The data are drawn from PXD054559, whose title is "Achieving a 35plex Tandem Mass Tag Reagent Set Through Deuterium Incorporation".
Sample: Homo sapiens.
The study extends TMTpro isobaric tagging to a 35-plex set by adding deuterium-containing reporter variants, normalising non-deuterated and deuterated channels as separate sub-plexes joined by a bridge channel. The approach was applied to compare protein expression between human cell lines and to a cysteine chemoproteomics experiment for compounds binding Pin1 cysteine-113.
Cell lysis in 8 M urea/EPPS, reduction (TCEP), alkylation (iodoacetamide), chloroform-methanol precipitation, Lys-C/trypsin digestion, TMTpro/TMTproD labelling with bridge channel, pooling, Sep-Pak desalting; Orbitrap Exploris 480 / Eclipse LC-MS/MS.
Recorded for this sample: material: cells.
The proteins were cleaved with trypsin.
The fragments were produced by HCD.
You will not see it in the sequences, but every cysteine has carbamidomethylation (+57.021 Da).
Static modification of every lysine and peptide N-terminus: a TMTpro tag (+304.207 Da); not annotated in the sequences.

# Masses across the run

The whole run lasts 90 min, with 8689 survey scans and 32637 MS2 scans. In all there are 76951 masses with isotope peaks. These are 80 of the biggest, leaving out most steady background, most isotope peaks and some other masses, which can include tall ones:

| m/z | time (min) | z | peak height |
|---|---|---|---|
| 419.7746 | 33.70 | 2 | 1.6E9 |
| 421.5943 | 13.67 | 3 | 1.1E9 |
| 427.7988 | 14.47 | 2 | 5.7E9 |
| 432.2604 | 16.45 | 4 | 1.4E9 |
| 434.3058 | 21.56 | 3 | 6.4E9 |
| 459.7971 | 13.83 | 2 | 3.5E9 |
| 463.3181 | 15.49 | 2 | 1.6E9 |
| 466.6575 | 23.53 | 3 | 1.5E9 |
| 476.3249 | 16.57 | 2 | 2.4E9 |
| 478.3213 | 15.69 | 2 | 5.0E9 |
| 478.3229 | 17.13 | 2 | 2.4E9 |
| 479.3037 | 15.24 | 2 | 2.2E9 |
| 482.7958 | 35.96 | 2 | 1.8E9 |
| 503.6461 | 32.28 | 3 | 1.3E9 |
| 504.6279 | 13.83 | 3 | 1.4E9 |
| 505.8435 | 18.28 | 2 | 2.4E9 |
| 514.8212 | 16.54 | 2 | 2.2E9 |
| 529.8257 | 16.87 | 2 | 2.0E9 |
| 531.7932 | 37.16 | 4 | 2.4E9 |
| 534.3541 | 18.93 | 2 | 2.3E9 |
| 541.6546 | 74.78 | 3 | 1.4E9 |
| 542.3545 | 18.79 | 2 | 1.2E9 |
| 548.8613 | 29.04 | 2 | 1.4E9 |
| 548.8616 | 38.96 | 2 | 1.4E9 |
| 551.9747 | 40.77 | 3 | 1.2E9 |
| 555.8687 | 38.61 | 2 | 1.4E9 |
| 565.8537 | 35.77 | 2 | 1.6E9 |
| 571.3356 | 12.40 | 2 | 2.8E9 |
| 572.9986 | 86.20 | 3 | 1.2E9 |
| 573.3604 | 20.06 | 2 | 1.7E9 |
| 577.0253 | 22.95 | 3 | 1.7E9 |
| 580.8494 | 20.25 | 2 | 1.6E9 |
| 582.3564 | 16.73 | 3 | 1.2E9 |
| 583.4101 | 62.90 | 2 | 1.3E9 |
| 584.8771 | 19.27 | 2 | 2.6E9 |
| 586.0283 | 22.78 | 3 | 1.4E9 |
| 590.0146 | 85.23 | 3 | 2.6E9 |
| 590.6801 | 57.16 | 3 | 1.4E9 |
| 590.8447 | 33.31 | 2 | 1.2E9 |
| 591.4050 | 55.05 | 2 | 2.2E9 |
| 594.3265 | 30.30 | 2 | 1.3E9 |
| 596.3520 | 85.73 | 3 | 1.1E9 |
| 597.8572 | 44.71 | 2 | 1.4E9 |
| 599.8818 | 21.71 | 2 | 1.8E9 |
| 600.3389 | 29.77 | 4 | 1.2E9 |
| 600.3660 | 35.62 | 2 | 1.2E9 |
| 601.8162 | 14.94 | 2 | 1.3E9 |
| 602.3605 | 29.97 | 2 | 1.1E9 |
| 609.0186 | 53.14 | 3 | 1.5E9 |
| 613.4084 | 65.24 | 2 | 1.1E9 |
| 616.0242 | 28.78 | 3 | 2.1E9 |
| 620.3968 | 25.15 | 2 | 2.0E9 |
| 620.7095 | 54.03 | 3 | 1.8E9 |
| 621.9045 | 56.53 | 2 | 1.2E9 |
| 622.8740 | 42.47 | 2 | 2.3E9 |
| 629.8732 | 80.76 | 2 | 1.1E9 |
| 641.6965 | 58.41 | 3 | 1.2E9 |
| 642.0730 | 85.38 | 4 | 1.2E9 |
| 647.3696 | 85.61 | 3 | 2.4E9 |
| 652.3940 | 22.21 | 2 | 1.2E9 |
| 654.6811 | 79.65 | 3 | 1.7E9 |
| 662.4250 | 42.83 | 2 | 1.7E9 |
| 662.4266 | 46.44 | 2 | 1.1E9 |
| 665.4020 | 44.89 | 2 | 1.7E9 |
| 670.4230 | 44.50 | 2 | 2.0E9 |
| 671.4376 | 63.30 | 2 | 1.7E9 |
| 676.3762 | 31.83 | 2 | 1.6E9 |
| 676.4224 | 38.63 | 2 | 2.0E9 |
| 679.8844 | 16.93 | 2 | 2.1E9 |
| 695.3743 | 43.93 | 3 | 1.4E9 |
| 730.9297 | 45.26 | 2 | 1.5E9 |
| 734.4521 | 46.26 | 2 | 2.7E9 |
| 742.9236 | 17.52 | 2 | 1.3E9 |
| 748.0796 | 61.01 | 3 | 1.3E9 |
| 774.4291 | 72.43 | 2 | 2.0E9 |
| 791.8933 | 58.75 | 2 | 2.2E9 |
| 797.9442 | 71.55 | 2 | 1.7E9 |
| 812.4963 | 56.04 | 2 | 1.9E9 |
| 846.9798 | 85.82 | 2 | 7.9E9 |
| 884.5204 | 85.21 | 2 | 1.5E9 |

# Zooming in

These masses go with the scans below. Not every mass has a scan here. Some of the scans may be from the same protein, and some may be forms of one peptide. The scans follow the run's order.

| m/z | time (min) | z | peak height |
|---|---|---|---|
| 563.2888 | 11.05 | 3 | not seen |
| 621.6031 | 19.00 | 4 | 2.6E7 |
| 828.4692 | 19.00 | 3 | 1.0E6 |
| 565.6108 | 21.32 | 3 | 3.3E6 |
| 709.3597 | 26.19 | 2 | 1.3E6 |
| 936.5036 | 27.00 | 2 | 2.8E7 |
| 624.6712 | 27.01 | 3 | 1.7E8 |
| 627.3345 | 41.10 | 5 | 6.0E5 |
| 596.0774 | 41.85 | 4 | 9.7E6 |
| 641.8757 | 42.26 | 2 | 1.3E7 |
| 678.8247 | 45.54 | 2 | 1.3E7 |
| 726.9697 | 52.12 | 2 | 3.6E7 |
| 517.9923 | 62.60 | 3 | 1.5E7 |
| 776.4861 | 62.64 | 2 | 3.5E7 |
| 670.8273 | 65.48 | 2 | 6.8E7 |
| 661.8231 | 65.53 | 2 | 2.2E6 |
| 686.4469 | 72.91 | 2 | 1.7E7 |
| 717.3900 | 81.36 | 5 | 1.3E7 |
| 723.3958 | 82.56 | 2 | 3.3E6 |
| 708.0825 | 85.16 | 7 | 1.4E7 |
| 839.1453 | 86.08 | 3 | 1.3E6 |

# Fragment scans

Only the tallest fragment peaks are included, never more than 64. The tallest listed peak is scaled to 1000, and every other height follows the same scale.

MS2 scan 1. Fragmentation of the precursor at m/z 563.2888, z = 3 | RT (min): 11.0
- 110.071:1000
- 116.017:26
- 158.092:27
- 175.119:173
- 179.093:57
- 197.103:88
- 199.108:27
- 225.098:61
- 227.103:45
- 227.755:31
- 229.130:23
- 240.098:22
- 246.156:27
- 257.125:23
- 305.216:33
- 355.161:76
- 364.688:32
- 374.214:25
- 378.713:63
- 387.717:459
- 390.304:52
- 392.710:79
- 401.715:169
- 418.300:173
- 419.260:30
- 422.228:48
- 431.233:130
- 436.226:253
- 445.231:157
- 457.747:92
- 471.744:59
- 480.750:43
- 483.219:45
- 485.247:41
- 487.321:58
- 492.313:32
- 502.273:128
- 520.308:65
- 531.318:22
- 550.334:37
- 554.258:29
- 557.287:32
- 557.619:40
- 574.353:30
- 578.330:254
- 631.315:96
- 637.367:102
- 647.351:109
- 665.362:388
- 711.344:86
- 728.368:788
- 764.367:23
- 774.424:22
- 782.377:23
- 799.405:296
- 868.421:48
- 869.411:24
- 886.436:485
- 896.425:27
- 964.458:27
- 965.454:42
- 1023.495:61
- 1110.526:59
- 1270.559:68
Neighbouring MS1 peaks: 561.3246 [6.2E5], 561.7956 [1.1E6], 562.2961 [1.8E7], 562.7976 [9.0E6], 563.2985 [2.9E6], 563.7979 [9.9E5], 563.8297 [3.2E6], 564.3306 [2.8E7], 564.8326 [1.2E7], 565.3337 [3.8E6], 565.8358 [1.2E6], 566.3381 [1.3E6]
Fragment matches: [(175.12, "y1"), (246.16, "y2"), (374.21, "y3"), (502.27, "y4"), (631.32, "y5"), (728.37, "y6"), (364.69, "y6 2+"), (799.41, "y7"), (886.44, "y8"), (1023.50, "y9"), (1110.53, "y10"), (1270.56, "y11"), (418.30, "b1"), (578.33, "b2"), (665.36, "b3"), (401.72, "b4 2+"), (445.23, "b5 2+"), (480.75, "b6 2+"), (158.09, "y1-NH3"), (229.13, "y2-NH3"), (485.25, "y4-NH3"), (711.34, "y6-NH3"), (782.38, "y7-NH3"), (868.42, "y8-H2O"), (869.41, "y8-NH3"), (647.35, "b3-H2O"), (392.71, "b4-H2O 2+"), (436.23, "b5-H2O 2+"), (471.74, "b6-H2O 2+"), (390.30, "a1"), (550.33, "a2"), (637.37, "a3"), (557.29, "prec-H2O 3+"), (557.62, "prec-NH3 3+"), (197.10, "int. SH-CO"), (199.11, "int. PE-CO"), (225.10, "int. SH"), (227.10, "int. PE"), (257.13, "int. QQ"), (355.16, "int. PEQ"), (483.22, "int. PEQQ"), (554.26, "int. PEQQA"), (110.07, "imm(H)"), (305.22, "tag ion")]
Putative peptide: ICSHSAPEQQAR [99%]

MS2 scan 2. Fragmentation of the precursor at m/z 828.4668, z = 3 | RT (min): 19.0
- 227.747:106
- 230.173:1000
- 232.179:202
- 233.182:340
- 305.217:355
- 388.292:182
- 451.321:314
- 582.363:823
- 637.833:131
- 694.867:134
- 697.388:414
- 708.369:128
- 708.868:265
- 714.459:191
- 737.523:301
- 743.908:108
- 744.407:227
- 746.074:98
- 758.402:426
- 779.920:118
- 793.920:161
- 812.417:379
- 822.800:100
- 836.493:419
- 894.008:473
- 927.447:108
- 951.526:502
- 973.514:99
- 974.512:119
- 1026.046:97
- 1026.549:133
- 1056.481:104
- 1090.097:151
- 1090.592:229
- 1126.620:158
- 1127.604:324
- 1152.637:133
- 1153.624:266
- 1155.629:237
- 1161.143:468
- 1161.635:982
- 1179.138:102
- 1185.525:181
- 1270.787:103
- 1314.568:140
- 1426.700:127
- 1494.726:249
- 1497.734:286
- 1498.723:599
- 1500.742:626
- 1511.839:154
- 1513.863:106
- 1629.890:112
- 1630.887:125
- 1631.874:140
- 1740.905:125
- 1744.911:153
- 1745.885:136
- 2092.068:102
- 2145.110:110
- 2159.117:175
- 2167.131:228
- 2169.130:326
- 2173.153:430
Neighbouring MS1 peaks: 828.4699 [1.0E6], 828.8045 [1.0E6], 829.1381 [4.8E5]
Fragment matches: [(451.32, "y1"), (582.36, "y2"), (697.39, "y3"), (812.42, "y4"), (927.45, "y5"), (1056.48, "y6"), (1185.53, "y7"), (1314.57, "y8"), (737.52, "b1"), (714.46, "b4 2+"), (836.49, "b6 2+"), (894.01, "b7 2+"), (951.53, "b8 2+"), (822.80, "prec-NH3 3+"), (305.22, "tag ion")]
Putative peptide: KKEEEDDDMK [99%]

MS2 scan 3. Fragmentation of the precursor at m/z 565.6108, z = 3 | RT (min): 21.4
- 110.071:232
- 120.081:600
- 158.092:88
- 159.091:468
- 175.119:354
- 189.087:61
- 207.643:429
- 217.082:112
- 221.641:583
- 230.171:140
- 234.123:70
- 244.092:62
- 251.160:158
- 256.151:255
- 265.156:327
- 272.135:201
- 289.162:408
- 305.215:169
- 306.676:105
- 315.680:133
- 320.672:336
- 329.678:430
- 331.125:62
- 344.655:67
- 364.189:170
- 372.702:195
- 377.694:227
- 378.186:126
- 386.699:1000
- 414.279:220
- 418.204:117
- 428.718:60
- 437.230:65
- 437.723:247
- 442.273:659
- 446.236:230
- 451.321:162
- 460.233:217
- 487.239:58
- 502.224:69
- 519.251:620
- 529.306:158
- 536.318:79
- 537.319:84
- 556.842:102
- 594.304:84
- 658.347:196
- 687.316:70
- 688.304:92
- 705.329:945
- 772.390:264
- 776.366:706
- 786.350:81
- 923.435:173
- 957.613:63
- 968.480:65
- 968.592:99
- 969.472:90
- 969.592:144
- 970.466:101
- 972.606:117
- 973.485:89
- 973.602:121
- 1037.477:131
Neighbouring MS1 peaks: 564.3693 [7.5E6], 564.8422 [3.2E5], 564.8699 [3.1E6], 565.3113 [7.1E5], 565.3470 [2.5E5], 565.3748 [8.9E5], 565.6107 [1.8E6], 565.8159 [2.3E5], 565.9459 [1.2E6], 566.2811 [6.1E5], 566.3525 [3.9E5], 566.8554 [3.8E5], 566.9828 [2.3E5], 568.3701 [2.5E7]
Fragment matches: [(175.12, "y1"), (289.16, "y2"), (418.20, "y3"), (519.25, "y4"), (705.33, "y5"), (776.37, "y6"), (923.44, "y7"), (1037.48, "y8"), (442.27, "b1"), (221.64, "b1 2+"), (529.31, "b2"), (265.16, "b2 2+"), (658.35, "b3"), (329.68, "b3 2+"), (772.39, "b4"), (386.70, "b4 2+"), (460.23, "b5 2+"), (158.09, "y1-NH3"), (272.14, "y2-NH3"), (502.22, "y4-NH3"), (687.32, "y5-H2O"), (688.30, "y5-NH3"), (344.66, "y5-NH3 2+"), (256.15, "b2-H2O 2+"), (320.67, "b3-H2O 2+"), (377.69, "b4-H2O 2+"), (378.19, "b4-NH3 2+"), (487.24, "b6-NH3 2+"), (414.28, "a1"), (189.09, "int. SE-CO"), (217.08, "int. SE"), (244.09, "int. EN"), (331.13, "int. SEN"), (110.07, "imm(H)"), (120.08, "imm(F)"), (159.09, "imm(W)"), (305.22, "tag ion")]
Putative peptide: HSENFAWTENR [99%]

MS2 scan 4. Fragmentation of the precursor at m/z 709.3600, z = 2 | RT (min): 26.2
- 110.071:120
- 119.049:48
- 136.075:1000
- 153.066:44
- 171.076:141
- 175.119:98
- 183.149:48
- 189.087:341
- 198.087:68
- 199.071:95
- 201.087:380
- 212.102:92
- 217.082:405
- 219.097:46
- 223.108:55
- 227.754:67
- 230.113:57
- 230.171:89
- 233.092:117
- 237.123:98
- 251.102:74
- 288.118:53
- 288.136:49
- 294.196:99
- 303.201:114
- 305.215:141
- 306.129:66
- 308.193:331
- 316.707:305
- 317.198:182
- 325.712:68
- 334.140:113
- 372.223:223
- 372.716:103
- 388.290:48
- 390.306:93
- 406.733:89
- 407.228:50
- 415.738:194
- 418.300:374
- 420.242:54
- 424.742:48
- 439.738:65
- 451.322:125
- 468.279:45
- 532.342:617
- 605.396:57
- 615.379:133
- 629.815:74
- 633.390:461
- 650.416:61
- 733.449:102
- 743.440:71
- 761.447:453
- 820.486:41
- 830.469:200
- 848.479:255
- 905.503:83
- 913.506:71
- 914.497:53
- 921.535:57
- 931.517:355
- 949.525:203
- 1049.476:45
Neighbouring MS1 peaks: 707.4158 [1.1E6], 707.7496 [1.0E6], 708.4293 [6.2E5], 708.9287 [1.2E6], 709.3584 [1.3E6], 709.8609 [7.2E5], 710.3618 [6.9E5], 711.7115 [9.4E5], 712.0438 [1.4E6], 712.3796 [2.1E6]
Fragment matches: [(219.10, "y2"), (306.13, "y3"), (418.30, "b1"), (532.34, "b2"), (633.39, "b3"), (761.45, "b4"), (848.48, "b5"), (949.53, "b6"), (201.09, "y2-H2O"), (288.12, "y3-H2O"), (615.38, "b3-H2O"), (743.44, "b4-H2O"), (830.47, "b5-H2O"), (931.52, "b6-H2O"), (390.31, "a1"), (605.40, "a3"), (733.45, "a4"), (820.49, "a5"), (921.54, "a6"), (171.08, "int. ST-H2O"), (189.09, "int. ST"), (199.07, "int. SE-H2O"), (212.10, "int. TQ-H2O"), (217.08, "int. SE"), (223.11, "int. YS-CO"), (230.11, "int. TQ"), (233.09, "int. YS-H2O"), (251.10, "int. YS"), (136.08, "imm(Y)"), (305.22, "tag ion")]
Putative peptide: LNTQSTYSEA [99%]

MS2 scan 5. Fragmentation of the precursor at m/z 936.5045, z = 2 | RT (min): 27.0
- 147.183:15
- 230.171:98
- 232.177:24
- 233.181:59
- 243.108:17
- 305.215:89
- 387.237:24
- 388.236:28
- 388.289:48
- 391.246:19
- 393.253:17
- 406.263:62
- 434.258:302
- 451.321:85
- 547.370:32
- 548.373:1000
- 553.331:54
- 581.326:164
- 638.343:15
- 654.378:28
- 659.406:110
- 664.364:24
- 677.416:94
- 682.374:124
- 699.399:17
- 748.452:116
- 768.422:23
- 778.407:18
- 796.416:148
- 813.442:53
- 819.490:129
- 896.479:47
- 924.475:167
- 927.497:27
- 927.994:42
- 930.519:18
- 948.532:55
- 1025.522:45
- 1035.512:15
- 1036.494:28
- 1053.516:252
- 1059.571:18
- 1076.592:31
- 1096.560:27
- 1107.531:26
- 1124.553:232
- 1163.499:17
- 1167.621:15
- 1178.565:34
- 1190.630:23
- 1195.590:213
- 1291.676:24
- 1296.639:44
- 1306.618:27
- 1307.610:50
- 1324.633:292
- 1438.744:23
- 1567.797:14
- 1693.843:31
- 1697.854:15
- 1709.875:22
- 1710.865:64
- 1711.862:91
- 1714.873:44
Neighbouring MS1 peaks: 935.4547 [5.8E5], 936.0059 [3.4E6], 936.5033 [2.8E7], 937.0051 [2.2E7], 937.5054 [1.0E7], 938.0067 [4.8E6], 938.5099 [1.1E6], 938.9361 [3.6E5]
Fragment matches: [(451.32, "y1"), (548.37, "y2"), (677.42, "y3"), (748.45, "y4"), (819.49, "y5"), (948.53, "y6"), (1076.59, "y7"), (1190.63, "y8"), (1291.68, "y9"), (1438.74, "y10"), (434.26, "b1"), (581.33, "b2"), (682.37, "b3"), (796.42, "b4"), (924.48, "b5"), (1053.52, "b6"), (1124.55, "b7"), (1195.59, "b8"), (1324.63, "b9"), (659.41, "y3-H2O"), (930.52, "y6-H2O"), (1059.57, "y7-NH3"), (664.36, "b3-H2O"), (778.41, "b4-H2O"), (1035.51, "b6-H2O"), (1036.49, "b6-NH3"), (1107.53, "b7-NH3"), (1178.57, "b8-NH3"), (1306.62, "b9-H2O"), (1307.61, "b9-NH3"), (406.26, "a1"), (553.33, "a2"), (654.38, "a3"), (768.42, "a4"), (896.48, "a5"), (1025.52, "a6"), (1096.56, "a7"), (1296.64, "a9"), (927.50, "prec-H2O 2+"), (927.99, "prec-NH3 2+"), (243.11, "int. NQ"), (305.22, "tag ion")]
Putative peptide: EFTNQEAAEPK [99%]

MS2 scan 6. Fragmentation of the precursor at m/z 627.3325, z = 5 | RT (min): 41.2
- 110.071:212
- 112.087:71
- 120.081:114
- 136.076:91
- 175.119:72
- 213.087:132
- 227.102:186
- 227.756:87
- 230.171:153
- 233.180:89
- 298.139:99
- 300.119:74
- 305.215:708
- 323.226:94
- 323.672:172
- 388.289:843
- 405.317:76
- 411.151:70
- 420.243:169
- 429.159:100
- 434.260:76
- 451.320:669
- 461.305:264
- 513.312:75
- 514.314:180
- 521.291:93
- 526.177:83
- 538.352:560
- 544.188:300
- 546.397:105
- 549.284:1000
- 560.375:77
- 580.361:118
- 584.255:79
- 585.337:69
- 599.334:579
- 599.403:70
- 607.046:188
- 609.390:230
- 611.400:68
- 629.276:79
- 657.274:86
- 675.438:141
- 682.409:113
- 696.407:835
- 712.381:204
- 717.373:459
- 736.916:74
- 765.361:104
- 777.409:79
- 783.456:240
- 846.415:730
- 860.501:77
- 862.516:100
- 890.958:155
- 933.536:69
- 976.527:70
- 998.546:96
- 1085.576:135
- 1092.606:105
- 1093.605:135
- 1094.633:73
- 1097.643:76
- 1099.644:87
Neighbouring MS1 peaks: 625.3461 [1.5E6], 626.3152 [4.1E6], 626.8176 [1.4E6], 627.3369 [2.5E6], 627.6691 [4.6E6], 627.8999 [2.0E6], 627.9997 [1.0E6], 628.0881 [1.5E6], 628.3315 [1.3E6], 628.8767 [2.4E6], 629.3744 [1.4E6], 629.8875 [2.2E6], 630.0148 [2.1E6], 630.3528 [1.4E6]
Fragment matches: [(451.32, "y1"), (538.35, "y2"), (609.39, "y3"), (783.46, "y5"), (998.55, "y7"), (1085.58, "y8"), (420.24, "b1"), (549.28, "b2"), (717.37, "b4"), (846.42, "b5"), (521.29, "a2"), (213.09, "int. PD"), (227.10, "int. EP"), (298.14, "int. EPA"), (300.12, "int. PDS"), (429.16, "int. PDSE"), (544.19, "int. PDSED"), (546.40, "int. LK"), (657.27, "int. PDSEDL"), (675.44, "int. ELK"), (305.22, "tag ion")]
Putative peptide: DEPAELKPDSEDLSSQSSASK [99%]

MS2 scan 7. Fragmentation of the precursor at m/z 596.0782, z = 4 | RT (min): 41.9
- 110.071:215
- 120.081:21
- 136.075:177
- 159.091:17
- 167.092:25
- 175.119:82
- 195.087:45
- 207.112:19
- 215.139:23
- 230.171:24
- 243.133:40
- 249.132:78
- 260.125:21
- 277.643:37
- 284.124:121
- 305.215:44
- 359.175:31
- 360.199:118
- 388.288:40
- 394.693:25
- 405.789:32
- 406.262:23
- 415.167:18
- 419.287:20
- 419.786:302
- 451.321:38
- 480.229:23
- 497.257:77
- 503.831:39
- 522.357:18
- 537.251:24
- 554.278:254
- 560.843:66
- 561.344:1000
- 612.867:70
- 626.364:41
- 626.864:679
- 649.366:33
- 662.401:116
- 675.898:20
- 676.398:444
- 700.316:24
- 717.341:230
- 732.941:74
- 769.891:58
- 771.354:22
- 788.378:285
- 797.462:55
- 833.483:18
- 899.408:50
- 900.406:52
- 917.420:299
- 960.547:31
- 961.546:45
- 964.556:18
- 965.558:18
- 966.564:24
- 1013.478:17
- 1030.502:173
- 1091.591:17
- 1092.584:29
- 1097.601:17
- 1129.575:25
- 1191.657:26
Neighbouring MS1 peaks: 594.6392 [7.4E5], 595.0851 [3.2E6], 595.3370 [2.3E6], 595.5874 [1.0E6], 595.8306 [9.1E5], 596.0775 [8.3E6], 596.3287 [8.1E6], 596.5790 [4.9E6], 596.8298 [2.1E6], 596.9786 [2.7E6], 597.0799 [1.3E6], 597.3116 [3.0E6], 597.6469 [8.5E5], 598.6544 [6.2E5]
Fragment matches: [(175.12, "y1"), (360.20, "y3"), (497.26, "y4"), (249.13, "y4 2+"), (554.28, "y5"), (277.64, "y5 2+"), (717.34, "y6"), (359.18, "y6 2+"), (788.38, "y7"), (394.69, "y7 2+"), (917.42, "y8"), (1030.50, "y9"), (1129.58, "y10"), (406.26, "b1"), (419.79, "b2 2+"), (503.83, "b4 2+"), (561.34, "b5 2+"), (626.86, "b6 2+"), (676.40, "b7 2+"), (732.94, "b8 2+"), (797.46, "b9 2+"), (480.23, "y4-NH3"), (537.25, "y5-NH3"), (700.32, "y6-NH3"), (771.35, "y7-NH3"), (899.41, "y8-H2O"), (1013.48, "y9-NH3"), (167.09, "int. GH-CO"), (195.09, "int. GH"), (215.14, "int. IE-CO"), (243.13, "int. IE"), (284.12, "int. PAD"), (415.17, "int. PADM"), (110.07, "imm(H)"), (136.08, "imm(Y)"), (305.22, "tag ion"), (900.41, "y8-H2O isotope")]
Putative peptide: TKPADMVIEAYGHGQR [99%]

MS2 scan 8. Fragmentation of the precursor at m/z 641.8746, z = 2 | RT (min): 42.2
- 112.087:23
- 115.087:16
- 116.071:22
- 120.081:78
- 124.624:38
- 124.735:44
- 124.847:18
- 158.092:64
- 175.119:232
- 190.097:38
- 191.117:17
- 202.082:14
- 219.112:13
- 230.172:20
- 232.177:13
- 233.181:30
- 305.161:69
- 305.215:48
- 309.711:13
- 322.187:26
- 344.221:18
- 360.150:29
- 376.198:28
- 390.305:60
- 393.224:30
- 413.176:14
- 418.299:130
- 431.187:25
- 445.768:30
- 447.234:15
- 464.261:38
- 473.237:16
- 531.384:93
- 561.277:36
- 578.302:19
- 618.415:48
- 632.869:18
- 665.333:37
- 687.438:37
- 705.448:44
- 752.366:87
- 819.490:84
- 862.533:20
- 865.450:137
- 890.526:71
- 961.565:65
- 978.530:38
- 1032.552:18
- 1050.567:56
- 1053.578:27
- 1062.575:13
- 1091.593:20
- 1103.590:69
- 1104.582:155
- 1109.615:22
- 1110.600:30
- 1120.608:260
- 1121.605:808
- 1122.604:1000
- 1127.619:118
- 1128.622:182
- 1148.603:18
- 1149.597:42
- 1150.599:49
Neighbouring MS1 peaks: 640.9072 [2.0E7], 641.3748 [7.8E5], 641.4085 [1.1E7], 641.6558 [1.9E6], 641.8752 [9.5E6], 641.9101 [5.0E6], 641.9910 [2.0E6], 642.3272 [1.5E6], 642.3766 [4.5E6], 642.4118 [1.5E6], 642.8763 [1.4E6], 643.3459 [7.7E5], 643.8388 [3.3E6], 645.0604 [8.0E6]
Fragment matches: [(175.12, "y1"), (322.19, "y2"), (393.22, "y3"), (464.26, "y4"), (578.30, "y5"), (665.33, "y6"), (752.37, "y7"), (865.45, "y8"), (418.30, "b1"), (531.38, "b2"), (618.42, "b3"), (705.45, "b4"), (819.49, "b5"), (890.53, "b6"), (961.57, "b7"), (158.09, "y1-NH3"), (305.16, "y2-NH3"), (376.20, "y3-NH3"), (447.23, "y4-NH3"), (561.28, "y5-NH3"), (687.44, "b4-H2O"), (1091.59, "b8-NH3"), (390.31, "a1"), (862.53, "a6"), (632.87, "prec-H2O 2+"), (360.15, "int. SSNA"), (112.09, "imm(R-NH3)"), (120.08, "imm(F)"), (305.22, "tag ion")]
Putative peptide: LISSNAAFR [99%]

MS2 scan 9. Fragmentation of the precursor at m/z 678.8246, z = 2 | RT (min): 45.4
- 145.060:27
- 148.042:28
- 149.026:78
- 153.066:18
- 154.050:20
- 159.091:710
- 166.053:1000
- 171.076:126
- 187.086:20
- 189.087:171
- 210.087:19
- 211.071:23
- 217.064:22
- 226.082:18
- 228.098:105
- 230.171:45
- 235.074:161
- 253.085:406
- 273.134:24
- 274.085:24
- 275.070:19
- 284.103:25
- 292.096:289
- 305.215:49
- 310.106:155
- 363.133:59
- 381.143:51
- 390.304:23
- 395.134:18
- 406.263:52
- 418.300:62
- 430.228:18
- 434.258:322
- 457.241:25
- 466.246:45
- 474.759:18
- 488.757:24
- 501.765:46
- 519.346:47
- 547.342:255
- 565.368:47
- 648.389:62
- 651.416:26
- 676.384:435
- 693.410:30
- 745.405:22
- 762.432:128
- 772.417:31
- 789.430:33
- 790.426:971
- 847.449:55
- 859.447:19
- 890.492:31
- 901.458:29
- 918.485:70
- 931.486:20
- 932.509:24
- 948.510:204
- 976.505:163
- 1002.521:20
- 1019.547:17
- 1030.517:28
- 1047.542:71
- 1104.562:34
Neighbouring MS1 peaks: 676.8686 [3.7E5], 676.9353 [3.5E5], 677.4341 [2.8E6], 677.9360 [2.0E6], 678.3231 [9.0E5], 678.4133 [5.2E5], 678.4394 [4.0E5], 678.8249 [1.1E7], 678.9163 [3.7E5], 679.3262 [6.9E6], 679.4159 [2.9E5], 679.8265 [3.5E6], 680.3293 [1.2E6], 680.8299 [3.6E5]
Fragment matches: [(166.05, "y1"), (253.09, "y2"), (310.11, "y3"), (381.14, "y4"), (434.26, "b1"), (547.34, "b2"), (676.38, "b3"), (790.43, "b4"), (976.51, "b5"), (1047.54, "b6"), (1104.56, "b7"), (148.04, "y1-H2O"), (189.09, "y2-CH4SO"), (235.07, "y2-H2O"), (292.10, "y3-H2O"), (363.13, "y4-H2O"), (772.42, "b4-H2O"), (1030.52, "b6-NH3"), (406.26, "a1"), (519.35, "a2"), (648.39, "a3"), (762.43, "a4"), (948.51, "a5"), (1019.55, "a6"), (145.06, "int. GS"), (159.09, "imm(W)"), (305.22, "tag ion")]
Putative peptide: ELENWAGSM(ox) [99%]

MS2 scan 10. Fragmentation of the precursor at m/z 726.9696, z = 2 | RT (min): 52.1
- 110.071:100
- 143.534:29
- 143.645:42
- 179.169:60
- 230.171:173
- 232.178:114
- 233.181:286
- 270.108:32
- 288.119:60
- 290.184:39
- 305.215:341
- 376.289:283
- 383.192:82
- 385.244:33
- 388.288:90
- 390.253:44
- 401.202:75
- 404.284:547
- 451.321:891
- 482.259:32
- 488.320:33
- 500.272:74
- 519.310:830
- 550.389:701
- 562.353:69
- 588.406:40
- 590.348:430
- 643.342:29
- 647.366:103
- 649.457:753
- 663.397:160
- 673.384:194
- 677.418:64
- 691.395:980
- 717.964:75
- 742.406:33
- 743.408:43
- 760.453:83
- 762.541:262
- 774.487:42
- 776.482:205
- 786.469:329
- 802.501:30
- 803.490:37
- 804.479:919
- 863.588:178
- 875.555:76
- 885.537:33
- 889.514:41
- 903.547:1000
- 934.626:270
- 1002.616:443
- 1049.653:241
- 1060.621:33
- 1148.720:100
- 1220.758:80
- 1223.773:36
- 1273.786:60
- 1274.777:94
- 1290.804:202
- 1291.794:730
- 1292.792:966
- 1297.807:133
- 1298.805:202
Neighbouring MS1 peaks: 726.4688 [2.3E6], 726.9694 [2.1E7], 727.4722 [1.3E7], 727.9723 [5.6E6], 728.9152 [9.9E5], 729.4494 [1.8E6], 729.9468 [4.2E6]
Fragment matches: [(451.32, "y1"), (550.39, "y2"), (649.46, "y3"), (762.54, "y4"), (863.59, "y5"), (934.63, "y6"), (1049.65, "y7"), (404.28, "b1"), (519.31, "b2"), (590.35, "b3"), (691.40, "b4"), (804.48, "b5"), (903.55, "b6"), (1002.62, "b7"), (673.38, "b4-H2O"), (786.47, "b5-H2O"), (885.54, "b6-H2O"), (376.29, "a1"), (562.35, "a3"), (663.40, "a4"), (776.48, "a5"), (875.56, "a6"), (717.96, "prec-H2O 2+"), (270.11, "int. DAT-H2O"), (288.12, "int. DAT"), (385.24, "int. ATIV"), (401.20, "int. DATI"), (305.22, "tag ion")]
Putative peptide: VDATIVVK [99%]

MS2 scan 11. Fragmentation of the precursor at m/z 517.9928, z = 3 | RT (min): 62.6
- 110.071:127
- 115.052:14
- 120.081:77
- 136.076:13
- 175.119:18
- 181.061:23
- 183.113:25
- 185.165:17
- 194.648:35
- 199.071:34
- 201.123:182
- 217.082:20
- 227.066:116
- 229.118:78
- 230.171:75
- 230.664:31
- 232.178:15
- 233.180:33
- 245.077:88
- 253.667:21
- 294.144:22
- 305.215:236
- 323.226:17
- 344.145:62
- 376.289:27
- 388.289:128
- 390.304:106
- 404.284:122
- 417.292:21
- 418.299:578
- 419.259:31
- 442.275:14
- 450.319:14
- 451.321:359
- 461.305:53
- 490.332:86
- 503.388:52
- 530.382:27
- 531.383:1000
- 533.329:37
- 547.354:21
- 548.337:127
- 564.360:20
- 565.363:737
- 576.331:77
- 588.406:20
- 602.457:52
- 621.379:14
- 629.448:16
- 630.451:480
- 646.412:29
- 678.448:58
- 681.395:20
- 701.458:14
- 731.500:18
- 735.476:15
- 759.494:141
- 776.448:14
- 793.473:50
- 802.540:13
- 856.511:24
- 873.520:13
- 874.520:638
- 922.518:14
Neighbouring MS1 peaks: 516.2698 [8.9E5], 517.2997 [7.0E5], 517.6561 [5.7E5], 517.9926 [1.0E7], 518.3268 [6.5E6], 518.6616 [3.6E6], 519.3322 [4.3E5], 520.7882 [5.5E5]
Fragment matches: [(451.32, "y1"), (565.36, "y2"), (678.45, "y3"), (793.47, "y4"), (922.52, "y5"), (418.30, "b1"), (531.38, "b2"), (630.45, "b3"), (759.49, "b4"), (874.52, "b5"), (547.35, "y2-H2O"), (548.34, "y2-NH3"), (776.45, "y4-NH3"), (856.51, "b5-H2O"), (390.30, "a1"), (503.39, "a2"), (602.46, "a3"), (731.50, "a4"), (201.12, "int. VE-CO"), (217.08, "int. ED-CO"), (227.07, "int. ED-H2O"), (229.12, "int. VE"), (245.08, "int. ED"), (344.15, "int. VED"), (305.22, "tag ion")]
Putative peptide: LLVEDINK [99%]

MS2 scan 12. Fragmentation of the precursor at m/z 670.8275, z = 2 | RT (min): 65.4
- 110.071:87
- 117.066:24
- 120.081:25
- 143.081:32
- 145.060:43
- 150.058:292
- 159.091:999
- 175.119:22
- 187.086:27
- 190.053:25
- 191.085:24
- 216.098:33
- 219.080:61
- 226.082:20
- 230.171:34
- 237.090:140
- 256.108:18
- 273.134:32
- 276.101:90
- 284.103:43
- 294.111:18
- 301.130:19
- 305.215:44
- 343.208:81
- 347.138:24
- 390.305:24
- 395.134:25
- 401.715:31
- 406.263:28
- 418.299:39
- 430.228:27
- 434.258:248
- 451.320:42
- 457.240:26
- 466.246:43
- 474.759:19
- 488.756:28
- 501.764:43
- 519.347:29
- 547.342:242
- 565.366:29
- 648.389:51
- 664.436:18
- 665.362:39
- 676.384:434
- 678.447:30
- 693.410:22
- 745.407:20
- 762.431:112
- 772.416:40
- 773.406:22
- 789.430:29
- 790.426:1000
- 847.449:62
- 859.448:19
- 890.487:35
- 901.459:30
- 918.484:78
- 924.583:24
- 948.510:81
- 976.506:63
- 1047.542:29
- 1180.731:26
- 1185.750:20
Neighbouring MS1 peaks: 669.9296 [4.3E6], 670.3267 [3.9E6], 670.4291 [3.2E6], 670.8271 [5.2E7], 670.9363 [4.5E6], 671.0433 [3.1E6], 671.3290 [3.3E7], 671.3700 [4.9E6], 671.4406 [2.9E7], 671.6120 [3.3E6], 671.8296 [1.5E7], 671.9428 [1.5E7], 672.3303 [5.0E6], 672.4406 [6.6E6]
Against scan 9, this peptide measures about 15.99 Da lighter. The peaks in common include that scan's b1, b2, b3, b4, b5 and b6. Shifted by that mass: scan 9's y1 to 150.06, y2 to 237.09, y3 to 294.11.
Fragment matches: [(150.06, "y1"), (237.09, "y2"), (294.11, "y3"), (434.26, "b1"), (547.34, "b2"), (676.38, "b3"), (790.43, "b4"), (976.51, "b5"), (1047.54, "b6"), (219.08, "y2-H2O"), (276.10, "y3-H2O"), (347.14, "y4-H2O"), (772.42, "b4-H2O"), (773.41, "b4-NH3"), (406.26, "a1"), (519.35, "a2"), (648.39, "a3"), (762.43, "a4"), (948.51, "a5"), (117.07, "int. GS-CO"), (145.06, "int. GS"), (216.10, "int. AGS"), (273.13, "int. NW-CO"), (301.13, "int. NW"), (159.09, "imm(W)"), (305.22, "tag ion")]
Putative peptide: ELENWAGSM [99%]

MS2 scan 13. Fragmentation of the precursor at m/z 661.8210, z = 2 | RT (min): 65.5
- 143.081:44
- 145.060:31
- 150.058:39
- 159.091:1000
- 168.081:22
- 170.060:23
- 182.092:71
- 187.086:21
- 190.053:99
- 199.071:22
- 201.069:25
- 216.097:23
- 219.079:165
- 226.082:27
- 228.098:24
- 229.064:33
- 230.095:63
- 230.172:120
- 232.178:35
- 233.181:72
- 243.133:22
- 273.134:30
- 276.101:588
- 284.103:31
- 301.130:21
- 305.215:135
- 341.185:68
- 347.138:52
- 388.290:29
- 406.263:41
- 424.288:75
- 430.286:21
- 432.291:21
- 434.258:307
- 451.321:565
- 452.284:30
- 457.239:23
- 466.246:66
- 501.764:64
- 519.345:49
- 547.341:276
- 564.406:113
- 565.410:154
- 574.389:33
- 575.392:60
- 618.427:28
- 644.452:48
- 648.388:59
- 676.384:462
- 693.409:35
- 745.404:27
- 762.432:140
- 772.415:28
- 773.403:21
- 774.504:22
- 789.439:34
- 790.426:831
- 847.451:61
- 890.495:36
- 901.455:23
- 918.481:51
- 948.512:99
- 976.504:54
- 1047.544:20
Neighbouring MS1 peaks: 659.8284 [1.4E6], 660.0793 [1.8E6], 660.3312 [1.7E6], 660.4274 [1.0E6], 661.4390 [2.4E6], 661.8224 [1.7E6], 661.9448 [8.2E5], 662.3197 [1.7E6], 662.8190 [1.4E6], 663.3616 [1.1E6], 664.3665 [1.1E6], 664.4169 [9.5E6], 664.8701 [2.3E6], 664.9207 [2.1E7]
Against scan 12, the neutral mass is about 18.01 Da lighter. Shared peaks include scan 12's b1, b2, b3, b4, b5, b6 and y1. Shifted by that mass: that scan's y2 to 219.08, y3 to 276.10.
Fragment matches: [(150.06, "y1"), (219.08, "y2"), (276.10, "y3"), (347.14, "y4"), (434.26, "b1"), (547.34, "b2"), (676.38, "b3"), (790.43, "b4"), (976.50, "b5"), (1047.54, "b6"), (201.07, "y2-H2O"), (772.42, "b4-H2O"), (773.40, "b4-NH3"), (406.26, "a1"), (519.35, "a2"), (648.39, "a3"), (762.43, "a4"), (948.51, "a5"), (243.13, "int. LE"), (273.13, "int. NW-CO"), (301.13, "int. NW"), (159.09, "imm(W)"), (305.22, "tag ion")]
Putative peptide: ELENWAGS(-h2o)M [90%]

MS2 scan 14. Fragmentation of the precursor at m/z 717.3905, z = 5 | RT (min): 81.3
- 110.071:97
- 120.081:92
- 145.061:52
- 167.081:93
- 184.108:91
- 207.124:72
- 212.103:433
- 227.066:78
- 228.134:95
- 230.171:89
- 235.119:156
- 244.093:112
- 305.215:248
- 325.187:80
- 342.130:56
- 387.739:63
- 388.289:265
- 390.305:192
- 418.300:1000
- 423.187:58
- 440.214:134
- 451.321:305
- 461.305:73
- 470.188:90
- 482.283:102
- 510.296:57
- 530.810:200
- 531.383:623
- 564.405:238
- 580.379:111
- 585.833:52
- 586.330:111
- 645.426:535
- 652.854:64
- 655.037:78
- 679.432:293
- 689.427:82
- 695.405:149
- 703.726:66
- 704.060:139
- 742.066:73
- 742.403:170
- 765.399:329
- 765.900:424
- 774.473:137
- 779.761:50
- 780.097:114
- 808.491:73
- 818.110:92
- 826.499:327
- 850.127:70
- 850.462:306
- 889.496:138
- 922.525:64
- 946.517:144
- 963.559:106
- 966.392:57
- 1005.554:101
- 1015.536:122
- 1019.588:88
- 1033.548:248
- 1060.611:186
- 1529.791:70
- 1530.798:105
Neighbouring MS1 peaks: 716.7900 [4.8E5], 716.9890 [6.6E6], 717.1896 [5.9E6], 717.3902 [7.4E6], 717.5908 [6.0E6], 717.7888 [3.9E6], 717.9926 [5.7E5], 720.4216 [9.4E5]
Fragment matches: [(451.32, "y1"), (564.41, "y2"), (679.43, "y3"), (826.50, "y4"), (963.56, "y5"), (482.28, "y5 2+"), (1060.61, "y6"), (530.81, "y6 2+"), (1529.79, "y10"), (765.40, "y10 2+"), (703.73, "y12 3+"), (742.07, "y13 3+"), (779.76, "y14 3+"), (850.13, "y16 3+"), (418.30, "b1"), (531.38, "b2"), (645.43, "b3"), (774.47, "b4"), (889.50, "b5"), (946.52, "b6"), (1033.55, "b7"), (808.49, "y4-H2O"), (585.83, "y7-H2O 2+"), (586.33, "y7-NH3 2+"), (1015.54, "b7-H2O"), (390.31, "a1"), (1005.55, "a7"), (145.06, "int. GS"), (184.11, "int. PN-CO"), (207.12, "int. PH-CO"), (212.10, "int. PN"), (228.13, "int. LN"), (235.12, "int. PH"), (244.09, "int. NE"), (325.19, "int. PNL"), (342.13, "int. PED"), (440.21, "int. PNLD"), (470.19, "int. PEDQ"), (580.38, "int. FK"), (695.41, "int. DFK"), (1019.59, "int. PNLDFK"), (110.07, "imm(H)"), (120.08, "imm(F)"), (305.22, "tag ion"), (704.06, "y12 3+ isotope"), (742.40, "y13 3+ isotope"), (765.90, "y10 2+ isotope"), (780.10, "y14 3+ isotope"), (850.46, "y16 3+ isotope"), (1530.80, "y10 isotope")]
Putative peptide: ILNEDGSPNLDFKPEDQPHFDIK at M+2 [98%]

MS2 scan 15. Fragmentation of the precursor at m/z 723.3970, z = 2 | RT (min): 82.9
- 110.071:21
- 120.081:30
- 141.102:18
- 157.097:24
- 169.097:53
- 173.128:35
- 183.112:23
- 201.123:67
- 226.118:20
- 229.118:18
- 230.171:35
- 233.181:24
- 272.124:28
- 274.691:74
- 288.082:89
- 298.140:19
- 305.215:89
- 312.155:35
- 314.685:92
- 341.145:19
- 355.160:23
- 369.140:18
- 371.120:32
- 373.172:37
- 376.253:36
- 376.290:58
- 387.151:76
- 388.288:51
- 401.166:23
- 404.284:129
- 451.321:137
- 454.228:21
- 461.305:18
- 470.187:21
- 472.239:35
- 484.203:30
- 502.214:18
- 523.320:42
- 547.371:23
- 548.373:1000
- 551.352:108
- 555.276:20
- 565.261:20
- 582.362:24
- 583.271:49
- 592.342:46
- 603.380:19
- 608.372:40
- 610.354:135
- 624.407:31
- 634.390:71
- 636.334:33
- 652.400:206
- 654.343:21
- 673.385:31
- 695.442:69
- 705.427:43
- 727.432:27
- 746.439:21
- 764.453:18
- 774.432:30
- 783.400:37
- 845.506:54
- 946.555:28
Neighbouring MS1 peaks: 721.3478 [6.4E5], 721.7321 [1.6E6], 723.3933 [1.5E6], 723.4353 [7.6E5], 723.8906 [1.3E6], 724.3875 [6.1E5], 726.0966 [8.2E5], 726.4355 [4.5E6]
Fragment matches: nothing assigned
Putative peptide: unidentified

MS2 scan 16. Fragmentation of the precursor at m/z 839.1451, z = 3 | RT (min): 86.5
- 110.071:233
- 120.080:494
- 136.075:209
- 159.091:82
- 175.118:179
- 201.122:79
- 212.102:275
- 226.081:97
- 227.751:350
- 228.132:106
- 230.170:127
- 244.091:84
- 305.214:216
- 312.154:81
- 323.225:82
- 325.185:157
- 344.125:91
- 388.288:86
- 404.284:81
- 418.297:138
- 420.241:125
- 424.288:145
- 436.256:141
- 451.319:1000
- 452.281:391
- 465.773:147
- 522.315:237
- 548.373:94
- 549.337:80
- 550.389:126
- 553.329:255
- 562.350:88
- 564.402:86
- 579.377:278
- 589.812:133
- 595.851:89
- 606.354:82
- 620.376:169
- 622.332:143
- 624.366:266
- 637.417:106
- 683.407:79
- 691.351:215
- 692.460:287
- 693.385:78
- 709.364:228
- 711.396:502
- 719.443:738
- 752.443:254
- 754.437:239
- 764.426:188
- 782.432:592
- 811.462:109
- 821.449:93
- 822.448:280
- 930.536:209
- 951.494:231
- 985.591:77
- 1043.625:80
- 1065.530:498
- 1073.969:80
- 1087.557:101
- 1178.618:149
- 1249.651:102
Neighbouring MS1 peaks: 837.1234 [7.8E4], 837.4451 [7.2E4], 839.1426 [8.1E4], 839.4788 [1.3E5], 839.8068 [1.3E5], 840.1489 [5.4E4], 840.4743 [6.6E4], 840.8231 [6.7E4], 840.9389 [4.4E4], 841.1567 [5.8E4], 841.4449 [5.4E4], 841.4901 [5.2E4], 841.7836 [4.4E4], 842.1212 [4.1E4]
Fragment matches: [(451.32, "y1"), (550.39, "y2"), (637.42, "y3"), (752.44, "y4"), (418.30, "b1"), (549.34, "b2"), (620.38, "b3"), (719.44, "b4"), (930.54, "b6"), (1043.63, "b7"), (325.19, "int. PNL"), (120.08, "imm(F)"), (305.21, "tag ion")]
Putative peptide: LMAVPNLFMLETVDSVK [99%]

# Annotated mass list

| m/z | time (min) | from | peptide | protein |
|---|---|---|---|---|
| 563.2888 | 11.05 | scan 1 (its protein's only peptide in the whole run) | ICSHSAPEQQAR | SURF6 (rests on one peptide) |
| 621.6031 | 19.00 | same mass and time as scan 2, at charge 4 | KKEEEDDDMK | CHMP4B |
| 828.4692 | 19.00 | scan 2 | KKEEEDDDMK | CHMP4B |
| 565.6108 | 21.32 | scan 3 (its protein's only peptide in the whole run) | HSENFAWTENR | GPBP1 (rests on one peptide) |
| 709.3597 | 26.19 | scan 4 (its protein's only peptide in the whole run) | LNTQSTYSEA | NRP1 (rests on one peptide) |
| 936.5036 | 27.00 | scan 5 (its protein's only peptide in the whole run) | EFTNQEAAEPK | LRRFIP1 (rests on one peptide) |
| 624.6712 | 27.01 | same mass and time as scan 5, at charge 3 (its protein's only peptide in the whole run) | EFTNQEAAEPK | LRRFIP1 (rests on one peptide) |
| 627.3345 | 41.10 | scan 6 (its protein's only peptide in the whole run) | DEPAELKPDSEDLSSQSSASK | RNF20 (rests on one peptide) |
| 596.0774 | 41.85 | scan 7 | TKPADMVIEAYGHGQR | PLPBP |
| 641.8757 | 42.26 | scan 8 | LISSNAAFR | ARHGEF16 |
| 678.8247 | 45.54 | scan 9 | ELENWAGSM(ox) | CHMP4B |
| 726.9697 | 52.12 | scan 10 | VDATIVVK | ARHGEF16 |
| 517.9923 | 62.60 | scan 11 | LLVEDINK | SLC39A10 |
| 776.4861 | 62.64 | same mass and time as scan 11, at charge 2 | LLVEDINK | SLC39A10 |
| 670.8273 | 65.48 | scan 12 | ELENWAGSM | CHMP4B |
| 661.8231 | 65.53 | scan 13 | ELENWAGS(-h2o)M | CHMP4B |
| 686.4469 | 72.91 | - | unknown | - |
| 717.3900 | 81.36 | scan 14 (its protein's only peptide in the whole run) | ILNEDGSPNLDFKPEDQPHFDIK at M+2 | NENF (rests on one peptide) |
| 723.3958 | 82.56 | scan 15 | unknown | - |
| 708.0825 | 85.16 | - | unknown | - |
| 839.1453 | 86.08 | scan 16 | LMAVPNLFMLETVDSVK | PLPBP |

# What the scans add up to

- Scans 2, 9, 12 and 13: 2 peptides of Charged multivesicular body protein 4b (CHMP4B, Q9H444). These scans cover residues 206-224 of its 224 residues.
- Scans 7 and 16: 2 peptides of Pyridoxal phosphate homeostasis protein (PLPBP, O94903). These scans cover residues 48-63 and 105-121 of its 275 residues.
- Scans 8 and 10: 2 peptides of Rho guanine nucleotide exchange factor 16 (ARHGEF16, Q5VV41). These scans cover residues 247-254 and 391-399 of its 709 residues.